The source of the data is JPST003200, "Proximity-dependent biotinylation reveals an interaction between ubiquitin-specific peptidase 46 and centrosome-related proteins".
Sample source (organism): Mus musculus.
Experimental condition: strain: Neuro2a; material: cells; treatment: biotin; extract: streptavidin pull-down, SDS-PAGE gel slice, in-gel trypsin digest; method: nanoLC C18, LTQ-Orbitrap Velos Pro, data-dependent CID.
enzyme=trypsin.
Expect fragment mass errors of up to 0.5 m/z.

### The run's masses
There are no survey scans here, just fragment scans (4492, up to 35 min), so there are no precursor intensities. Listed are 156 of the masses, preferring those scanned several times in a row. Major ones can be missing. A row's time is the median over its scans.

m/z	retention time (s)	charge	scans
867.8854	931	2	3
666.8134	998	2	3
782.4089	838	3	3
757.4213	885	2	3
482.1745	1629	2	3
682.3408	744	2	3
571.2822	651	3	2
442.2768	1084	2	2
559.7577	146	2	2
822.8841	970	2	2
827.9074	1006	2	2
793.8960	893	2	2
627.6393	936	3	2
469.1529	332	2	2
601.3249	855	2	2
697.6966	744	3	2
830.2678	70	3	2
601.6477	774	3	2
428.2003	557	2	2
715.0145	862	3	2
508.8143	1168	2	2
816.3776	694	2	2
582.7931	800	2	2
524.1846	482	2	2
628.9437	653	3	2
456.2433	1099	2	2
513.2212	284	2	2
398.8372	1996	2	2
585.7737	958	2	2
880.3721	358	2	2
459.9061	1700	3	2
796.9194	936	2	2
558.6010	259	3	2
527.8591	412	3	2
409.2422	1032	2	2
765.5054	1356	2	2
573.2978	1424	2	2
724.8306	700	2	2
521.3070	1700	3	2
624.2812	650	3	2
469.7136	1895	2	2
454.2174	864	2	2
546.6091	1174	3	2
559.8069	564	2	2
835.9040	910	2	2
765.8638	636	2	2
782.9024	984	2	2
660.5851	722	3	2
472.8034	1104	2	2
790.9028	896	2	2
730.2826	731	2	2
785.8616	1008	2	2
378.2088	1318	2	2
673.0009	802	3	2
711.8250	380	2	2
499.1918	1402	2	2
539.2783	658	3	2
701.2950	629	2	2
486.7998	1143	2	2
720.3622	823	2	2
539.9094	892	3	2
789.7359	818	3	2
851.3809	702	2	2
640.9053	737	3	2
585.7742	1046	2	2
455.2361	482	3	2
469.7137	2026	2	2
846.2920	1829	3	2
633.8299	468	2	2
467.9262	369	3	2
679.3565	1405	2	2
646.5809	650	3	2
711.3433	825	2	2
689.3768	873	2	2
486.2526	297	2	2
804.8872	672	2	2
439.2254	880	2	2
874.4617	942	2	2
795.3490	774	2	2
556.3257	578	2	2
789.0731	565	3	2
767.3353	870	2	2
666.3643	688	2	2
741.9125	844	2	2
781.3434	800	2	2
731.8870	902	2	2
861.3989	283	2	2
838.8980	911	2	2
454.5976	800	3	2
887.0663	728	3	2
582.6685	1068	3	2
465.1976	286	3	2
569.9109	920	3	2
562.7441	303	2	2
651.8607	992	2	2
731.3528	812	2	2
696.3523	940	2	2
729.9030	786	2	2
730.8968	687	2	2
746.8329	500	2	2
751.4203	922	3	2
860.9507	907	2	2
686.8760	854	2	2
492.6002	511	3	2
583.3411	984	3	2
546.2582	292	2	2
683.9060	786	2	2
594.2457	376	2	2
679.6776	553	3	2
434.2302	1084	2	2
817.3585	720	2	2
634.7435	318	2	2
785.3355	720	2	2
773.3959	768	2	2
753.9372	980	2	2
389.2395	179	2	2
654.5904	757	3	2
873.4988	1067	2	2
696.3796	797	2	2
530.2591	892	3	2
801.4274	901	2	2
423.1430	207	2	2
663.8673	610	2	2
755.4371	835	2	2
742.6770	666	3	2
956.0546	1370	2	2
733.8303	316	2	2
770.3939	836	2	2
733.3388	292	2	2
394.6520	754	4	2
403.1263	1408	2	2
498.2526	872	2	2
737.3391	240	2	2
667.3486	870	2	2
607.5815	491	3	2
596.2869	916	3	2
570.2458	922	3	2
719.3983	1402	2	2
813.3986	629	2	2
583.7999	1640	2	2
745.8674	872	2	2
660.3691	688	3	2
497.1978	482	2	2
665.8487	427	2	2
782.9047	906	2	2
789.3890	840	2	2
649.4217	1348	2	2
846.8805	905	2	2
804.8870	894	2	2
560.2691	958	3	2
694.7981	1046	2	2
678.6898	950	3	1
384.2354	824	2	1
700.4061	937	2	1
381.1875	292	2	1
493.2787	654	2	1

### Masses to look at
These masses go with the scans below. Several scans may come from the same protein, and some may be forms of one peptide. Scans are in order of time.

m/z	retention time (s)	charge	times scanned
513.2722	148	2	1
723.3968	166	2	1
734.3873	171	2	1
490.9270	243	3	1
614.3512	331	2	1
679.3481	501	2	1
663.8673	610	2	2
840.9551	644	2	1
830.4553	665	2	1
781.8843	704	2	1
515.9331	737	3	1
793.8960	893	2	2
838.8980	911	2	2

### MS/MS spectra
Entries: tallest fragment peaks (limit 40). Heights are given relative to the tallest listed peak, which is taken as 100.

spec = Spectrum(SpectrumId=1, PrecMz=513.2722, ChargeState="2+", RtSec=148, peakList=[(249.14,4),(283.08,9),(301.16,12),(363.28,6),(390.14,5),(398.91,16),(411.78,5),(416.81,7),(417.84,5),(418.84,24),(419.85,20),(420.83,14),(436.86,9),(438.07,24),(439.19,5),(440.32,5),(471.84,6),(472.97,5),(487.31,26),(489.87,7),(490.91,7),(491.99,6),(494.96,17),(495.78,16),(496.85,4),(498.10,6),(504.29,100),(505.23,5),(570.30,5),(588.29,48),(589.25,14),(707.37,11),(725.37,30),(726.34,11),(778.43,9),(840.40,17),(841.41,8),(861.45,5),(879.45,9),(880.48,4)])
Annotation:
390.14	y4
588.29	y6
725.37	y7
363.28	y7++
840.40	y8
301.16	b3
438.07	b4
707.37	b7
778.43	b8
879.45	b9
570.30	y6-H2O
283.08	b3-H2O
861.45	b9-H2O
504.29	precursor-H2O++
439.19	b4 13C
589.25	y6 13C
726.34	y7 13C
841.41	y8 13C
880.48	b9 13C
Assignment: GKDHPTAATK (confident, 99%)

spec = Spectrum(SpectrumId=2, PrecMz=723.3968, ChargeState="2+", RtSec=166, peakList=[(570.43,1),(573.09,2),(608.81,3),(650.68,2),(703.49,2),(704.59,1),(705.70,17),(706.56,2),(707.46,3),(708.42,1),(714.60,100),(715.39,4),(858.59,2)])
Annotation:
707.46	y7-H2O
703.49	b7-H2O
714.60	precursor-H2O++
704.59	b7-H2O 13C
Assignment: VIAHGKDHPTAATK (tentative, 60%)

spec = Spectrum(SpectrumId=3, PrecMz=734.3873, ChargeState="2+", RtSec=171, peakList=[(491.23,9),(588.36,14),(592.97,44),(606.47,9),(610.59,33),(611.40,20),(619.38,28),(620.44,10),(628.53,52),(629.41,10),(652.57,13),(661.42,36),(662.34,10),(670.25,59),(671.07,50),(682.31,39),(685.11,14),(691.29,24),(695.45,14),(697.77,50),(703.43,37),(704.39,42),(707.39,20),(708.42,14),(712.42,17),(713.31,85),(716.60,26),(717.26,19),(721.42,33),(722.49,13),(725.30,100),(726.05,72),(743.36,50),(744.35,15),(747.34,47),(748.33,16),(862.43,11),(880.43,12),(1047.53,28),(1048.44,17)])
Annotation:
491.23	y5
862.43	y8
1047.53	y10
592.97	y11++
628.53	y12++
685.11	y13++
606.47	b6
743.36	b7
880.43	b8
661.42	b13++
707.39	y7-H2O
588.36	y6 or b6-H2O
744.35	b7 13C
1048.44	y10 13C
Assignment: VIAHGKDHPTAATK with a sodium ion in place of a proton (+21.982 Da) (unlocalised) (fairly confident, 90%)

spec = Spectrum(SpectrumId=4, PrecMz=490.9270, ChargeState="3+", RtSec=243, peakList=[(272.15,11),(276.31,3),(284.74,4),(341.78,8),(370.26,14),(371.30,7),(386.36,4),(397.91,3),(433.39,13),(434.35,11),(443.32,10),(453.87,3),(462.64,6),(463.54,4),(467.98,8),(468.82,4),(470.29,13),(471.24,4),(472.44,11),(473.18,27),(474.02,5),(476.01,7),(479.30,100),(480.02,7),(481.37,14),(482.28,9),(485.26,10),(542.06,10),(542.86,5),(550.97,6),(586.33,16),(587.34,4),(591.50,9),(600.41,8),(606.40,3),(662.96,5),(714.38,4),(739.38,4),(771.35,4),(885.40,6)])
Annotation:
272.15	y2
485.26	y4
370.26	b3
714.38	b6
771.35	b7
386.36	b7++
600.41	b11++
341.78	y6-H2O++
739.38	y7-H2O
591.50	b11-H2O++
586.33	y5 or b5
Assignment: KIQTDQGNTNVPR (confident, 99%)

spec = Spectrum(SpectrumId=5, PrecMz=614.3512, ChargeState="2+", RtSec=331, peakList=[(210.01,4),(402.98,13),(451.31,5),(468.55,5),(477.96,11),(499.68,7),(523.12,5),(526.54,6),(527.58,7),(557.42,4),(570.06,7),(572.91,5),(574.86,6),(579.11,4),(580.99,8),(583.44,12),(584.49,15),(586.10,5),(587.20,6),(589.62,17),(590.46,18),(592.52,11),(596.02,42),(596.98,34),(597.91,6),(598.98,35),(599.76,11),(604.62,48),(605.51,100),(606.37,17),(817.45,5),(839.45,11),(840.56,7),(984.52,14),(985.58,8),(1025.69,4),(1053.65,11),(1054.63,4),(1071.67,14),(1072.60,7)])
Annotation:
984.52	y8
1071.67	y9
817.45	b7
477.96	b8++
1053.65	b9
1025.69	a9
605.51	precursor-H2O++
985.58	y8 13C
1072.60	y9 13C
Assignment: RSPVYITHVR (fairly confident, 95%)

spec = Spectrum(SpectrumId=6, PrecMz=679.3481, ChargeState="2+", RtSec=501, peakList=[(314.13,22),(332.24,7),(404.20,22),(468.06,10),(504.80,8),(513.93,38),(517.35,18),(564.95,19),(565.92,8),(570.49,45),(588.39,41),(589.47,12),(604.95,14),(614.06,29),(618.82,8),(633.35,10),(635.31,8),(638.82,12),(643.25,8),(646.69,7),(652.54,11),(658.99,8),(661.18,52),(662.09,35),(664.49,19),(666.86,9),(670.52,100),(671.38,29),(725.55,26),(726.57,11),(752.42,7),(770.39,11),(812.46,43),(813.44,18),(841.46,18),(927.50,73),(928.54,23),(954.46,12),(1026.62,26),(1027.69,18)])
Annotation:
404.20	y3
517.35	y4
588.39	y5
725.55	y6
812.46	y7
927.50	y8
1026.62	y9
513.93	y9++
570.49	y10++
614.06	y11++
332.24	b3
633.35	b6
770.39	b7
841.46	b8
954.46	b9
504.80	y9-H2O++
314.13	b3-H2O
752.42	b7-H2O
670.52	precursor-H2O++
589.47	y5 13C
726.57	y6 13C
813.44	y7 13C
928.54	y8 13C
1027.69	y9 13C
Assignment: MSIVDSHALTQR (confident, 99%)

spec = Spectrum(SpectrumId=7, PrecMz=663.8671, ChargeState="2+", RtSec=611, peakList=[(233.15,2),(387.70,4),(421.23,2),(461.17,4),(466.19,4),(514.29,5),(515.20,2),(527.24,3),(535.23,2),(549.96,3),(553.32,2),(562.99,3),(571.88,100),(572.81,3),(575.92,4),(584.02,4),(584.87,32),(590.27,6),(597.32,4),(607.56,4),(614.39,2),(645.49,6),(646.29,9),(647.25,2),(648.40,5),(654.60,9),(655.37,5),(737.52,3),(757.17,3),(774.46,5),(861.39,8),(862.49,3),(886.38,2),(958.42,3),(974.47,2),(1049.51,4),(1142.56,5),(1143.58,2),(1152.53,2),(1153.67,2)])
Annotation:
461.17	y4
590.27	y5
774.46	y7
387.70	y7++
861.39	y8
974.47	y9
1142.56	y11
571.88	y11++
466.19	b5
553.32	b6
737.52	b8
535.23	b6-H2O
648.40	b7-H2O
654.60	precursor-H2O++
862.49	y8 13C
1143.58	y11 13C
Assignment: IAPALSIAEAQDK (confident, 99%)

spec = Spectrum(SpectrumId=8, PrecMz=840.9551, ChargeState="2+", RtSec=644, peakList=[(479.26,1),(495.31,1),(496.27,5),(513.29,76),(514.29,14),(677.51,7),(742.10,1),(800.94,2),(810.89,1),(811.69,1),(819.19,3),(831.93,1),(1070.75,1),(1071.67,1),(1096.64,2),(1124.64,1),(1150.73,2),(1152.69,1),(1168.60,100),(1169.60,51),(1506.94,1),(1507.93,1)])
Annotation: no assignments
Assignment: not identified

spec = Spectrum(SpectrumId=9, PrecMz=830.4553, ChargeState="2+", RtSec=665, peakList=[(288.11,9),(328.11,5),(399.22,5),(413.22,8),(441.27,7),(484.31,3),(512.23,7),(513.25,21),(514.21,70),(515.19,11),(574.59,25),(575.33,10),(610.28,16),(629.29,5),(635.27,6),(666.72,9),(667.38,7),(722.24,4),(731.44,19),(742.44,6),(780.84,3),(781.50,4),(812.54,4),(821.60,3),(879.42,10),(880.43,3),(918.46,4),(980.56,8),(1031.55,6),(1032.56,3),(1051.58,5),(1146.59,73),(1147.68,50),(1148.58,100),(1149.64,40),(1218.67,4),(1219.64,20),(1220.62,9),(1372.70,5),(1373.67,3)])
Annotation:
288.11	y2
514.21	y4
629.29	y5
742.44	y6
879.42	y7
980.56	y8
1051.58	y9
1148.58	y10
574.59	y10++
1219.64	y11
610.28	y11++
666.72	y12++
731.44	y13++
780.84	y14++
328.11	b3
441.27	b4
512.23	b5
781.50	b8
918.46	b9
1031.55	b10
1146.59	b11
1372.70	b13
399.22	y3-H2O
413.22	a4
484.31	a5
821.60	precursor-H2O++
515.19	y4 13C
880.43	y7 13C
1032.56	b10 13C
1147.68	b11 13C
1149.64	y10 13C
1220.62	y11 13C
1373.67	b13 13C
Assignment: VVEIAPATHLDPQ[+0.9840]LR (fairly confident, 95%)

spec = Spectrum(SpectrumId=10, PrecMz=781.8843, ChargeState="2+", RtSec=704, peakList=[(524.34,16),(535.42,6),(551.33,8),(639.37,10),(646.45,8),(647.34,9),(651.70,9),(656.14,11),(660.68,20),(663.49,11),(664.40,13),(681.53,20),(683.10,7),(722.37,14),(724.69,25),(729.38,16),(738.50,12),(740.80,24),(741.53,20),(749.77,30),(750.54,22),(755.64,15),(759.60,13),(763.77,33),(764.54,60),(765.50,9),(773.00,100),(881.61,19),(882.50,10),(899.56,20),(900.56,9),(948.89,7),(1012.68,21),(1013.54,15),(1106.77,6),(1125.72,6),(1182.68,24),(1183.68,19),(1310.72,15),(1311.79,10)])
Annotation:
524.34	y4
639.37	y5
899.56	y7
1012.68	y8
1125.72	y9
1182.68	y10
551.33	b5
664.40	b6
646.45	b6-H2O
647.34	b6-NH3
773.00	precursor-H2O++
900.56	y7 13C
1013.54	y8 13C
1183.68	y10 13C
Assignment: NHQ[+0.9840]GLLLM[+15.9949]DTTFR (tentative, 55%) or N[+0.9840]HQGLLLM[+15.9949]DTTFR (tentative, 40%)
The doubt is over which residue is modified.

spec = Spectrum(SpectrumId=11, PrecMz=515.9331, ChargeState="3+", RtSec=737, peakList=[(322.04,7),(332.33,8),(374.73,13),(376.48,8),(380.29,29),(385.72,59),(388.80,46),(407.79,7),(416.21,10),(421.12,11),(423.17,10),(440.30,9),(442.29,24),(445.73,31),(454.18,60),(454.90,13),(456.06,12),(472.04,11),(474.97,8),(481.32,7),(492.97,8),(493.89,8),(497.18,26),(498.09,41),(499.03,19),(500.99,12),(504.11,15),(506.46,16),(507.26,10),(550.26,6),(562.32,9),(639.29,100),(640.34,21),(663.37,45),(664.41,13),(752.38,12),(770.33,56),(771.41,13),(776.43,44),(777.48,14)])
Annotation:
322.04	y2
423.17	y3
639.29	y5
770.33	y6
385.72	y6++
442.29	y7++
550.26	b5
663.37	b6
332.33	b6++
776.43	b7
388.80	b7++
454.18	b8++
562.32	b10++
752.38	y6-H2O
640.34	y5 13C
664.41	b6 13C
771.41	y6 13C
777.48	b7 13C
Assignment: NHQGLLLMDTTFR (confident, 99%)

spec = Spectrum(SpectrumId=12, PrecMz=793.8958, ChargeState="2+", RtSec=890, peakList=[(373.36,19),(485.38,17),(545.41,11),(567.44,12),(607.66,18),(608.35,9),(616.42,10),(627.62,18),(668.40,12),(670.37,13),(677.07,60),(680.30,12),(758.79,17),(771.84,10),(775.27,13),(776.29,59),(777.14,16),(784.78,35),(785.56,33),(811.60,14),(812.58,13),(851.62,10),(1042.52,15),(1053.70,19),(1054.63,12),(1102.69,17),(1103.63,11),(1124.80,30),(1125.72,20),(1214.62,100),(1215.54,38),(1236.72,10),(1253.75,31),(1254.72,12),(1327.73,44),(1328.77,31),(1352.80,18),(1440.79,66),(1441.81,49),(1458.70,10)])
Annotation: no assignments
Assignment: no peptide assigned

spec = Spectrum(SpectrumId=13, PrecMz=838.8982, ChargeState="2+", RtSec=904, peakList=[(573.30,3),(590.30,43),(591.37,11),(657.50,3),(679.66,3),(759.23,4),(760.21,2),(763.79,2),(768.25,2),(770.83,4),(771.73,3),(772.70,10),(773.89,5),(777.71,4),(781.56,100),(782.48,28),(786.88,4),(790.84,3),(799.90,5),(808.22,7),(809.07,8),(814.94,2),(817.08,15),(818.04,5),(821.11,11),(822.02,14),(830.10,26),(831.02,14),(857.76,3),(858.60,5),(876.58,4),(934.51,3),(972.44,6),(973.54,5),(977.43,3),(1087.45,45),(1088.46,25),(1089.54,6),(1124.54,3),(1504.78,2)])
Annotation: no assignments
Assignment: not identified

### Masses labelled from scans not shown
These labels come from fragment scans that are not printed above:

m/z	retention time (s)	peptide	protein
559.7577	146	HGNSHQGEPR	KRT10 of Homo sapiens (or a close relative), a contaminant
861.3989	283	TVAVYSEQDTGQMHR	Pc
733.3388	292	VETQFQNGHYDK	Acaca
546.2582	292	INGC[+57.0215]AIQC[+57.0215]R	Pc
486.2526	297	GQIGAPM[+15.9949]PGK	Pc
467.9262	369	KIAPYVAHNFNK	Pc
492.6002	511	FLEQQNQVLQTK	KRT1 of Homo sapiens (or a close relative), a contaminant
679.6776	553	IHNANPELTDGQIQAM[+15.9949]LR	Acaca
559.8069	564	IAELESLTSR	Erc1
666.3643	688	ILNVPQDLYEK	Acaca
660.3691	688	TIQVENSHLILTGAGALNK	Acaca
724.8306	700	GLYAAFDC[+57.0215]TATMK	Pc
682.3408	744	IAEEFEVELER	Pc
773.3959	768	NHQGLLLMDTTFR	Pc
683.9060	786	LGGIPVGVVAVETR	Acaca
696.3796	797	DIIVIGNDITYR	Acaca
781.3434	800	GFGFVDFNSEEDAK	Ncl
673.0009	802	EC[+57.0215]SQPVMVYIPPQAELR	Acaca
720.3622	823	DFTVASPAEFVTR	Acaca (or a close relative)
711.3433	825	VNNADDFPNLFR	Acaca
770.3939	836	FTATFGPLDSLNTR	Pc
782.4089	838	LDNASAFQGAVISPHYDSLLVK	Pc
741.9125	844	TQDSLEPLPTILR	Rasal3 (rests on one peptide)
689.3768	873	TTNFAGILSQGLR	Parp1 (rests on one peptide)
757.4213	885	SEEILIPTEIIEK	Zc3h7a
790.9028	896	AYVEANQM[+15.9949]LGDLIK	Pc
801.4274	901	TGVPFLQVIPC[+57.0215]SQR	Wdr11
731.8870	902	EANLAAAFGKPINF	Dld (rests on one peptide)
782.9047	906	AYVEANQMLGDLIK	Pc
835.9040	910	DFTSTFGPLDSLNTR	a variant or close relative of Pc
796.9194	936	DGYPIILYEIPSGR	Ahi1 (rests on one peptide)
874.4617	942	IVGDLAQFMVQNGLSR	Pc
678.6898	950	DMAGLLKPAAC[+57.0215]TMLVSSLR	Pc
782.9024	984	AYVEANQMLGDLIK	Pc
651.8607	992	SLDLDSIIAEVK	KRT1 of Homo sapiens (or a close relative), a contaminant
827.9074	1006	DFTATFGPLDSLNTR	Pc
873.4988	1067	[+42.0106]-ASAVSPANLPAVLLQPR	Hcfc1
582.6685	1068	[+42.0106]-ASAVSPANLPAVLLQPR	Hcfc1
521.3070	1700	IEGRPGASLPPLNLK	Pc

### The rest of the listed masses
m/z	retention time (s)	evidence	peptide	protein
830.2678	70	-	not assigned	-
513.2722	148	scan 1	GKDHPTAATK	Pc
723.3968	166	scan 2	VIAHGKDHPTAATK (uncertain)	Pc, if the peptide is right
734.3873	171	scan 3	VIAHGKDHPTAATK with a sodium ion in place of a proton (+21.982 Da) (unlocalised)	Pc
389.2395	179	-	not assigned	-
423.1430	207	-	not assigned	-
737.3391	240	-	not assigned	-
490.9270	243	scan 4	KIQTDQGNTNVPR	gag-pol
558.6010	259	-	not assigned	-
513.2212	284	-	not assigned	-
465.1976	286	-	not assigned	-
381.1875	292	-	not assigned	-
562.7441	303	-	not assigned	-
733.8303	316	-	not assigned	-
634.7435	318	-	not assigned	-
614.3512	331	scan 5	RSPVYITHVR	gag-pol
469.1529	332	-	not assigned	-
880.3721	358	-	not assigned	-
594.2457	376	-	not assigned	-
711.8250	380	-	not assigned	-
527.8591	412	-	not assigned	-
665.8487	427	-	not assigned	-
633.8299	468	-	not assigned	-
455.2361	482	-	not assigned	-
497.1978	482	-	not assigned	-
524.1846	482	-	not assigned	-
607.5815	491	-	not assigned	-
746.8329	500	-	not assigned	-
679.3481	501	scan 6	MSIVDSHALTQR	Snx19
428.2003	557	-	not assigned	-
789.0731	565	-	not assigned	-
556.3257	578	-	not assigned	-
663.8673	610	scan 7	IAPALSIAEAQDK	Snx19
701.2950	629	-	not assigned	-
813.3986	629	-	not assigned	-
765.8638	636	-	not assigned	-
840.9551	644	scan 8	not assigned	-
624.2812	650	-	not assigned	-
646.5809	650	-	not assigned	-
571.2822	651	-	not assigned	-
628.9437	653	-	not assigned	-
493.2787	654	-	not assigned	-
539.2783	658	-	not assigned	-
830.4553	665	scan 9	VVEIAPATHLDPQ[+0.9840]LR	Pc
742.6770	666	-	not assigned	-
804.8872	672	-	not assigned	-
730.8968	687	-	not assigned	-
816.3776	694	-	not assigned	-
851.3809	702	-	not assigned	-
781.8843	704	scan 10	NHQ[+0.9840]GLLLM[+15.9949]DTTFR (site uncertain)	Pc
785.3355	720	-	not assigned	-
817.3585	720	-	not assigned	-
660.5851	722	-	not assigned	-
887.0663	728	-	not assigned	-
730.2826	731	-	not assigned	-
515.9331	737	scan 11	NHQGLLLMDTTFR	Pc
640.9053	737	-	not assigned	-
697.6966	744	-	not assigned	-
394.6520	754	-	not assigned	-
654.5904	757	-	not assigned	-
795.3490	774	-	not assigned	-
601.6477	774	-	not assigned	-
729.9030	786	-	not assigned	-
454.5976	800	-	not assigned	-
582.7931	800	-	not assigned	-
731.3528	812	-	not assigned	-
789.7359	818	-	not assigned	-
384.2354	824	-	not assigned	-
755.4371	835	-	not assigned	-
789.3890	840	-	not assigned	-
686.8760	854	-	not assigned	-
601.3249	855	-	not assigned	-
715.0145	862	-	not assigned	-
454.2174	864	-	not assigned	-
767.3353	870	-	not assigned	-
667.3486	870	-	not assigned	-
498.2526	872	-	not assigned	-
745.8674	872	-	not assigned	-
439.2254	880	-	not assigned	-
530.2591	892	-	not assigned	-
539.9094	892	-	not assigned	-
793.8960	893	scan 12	not assigned	-
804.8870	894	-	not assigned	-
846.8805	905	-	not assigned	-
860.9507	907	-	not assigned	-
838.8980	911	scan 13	not assigned	-
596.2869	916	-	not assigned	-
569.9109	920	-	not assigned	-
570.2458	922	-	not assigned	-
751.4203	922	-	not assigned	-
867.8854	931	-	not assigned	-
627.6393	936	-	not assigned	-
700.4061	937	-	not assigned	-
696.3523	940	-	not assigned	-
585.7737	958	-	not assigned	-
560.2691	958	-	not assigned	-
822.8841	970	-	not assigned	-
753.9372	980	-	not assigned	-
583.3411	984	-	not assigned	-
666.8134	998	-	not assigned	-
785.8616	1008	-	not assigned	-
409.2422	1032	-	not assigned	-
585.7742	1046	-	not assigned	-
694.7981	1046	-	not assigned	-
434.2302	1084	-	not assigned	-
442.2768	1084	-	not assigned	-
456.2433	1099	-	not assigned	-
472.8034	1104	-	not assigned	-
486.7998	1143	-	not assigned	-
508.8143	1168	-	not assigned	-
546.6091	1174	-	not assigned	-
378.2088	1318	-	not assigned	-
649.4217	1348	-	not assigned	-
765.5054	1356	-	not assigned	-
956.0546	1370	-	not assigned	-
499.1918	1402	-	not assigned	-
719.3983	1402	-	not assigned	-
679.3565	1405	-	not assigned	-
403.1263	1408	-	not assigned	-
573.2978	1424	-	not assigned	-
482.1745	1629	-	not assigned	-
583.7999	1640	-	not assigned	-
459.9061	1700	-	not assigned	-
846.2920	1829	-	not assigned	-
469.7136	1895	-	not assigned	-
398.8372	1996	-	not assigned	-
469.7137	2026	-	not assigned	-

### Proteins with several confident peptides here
- Scans 1, 3, 9, 10 and 11: 4 peptides of Pyruvate carboxylase, mitochondrial (Pc, Q05920). These scans cover residues 274-288, 429-442 and 559-571 of its 1178 residues. Scan 2 may belong here too.
- Scans 4 and 5: 2 peptides of Putative gag-pol protein (gag-pol, Q1W5W7). These scans cover residues 722-731 and 1026-1038 of its 1067 residues.
- Scans 6 and 7: 2 peptides of Sorting nexin-19 (Snx19, Q6P4T1). These scans cover residues 146-157 and 737-749 of its 997 residues.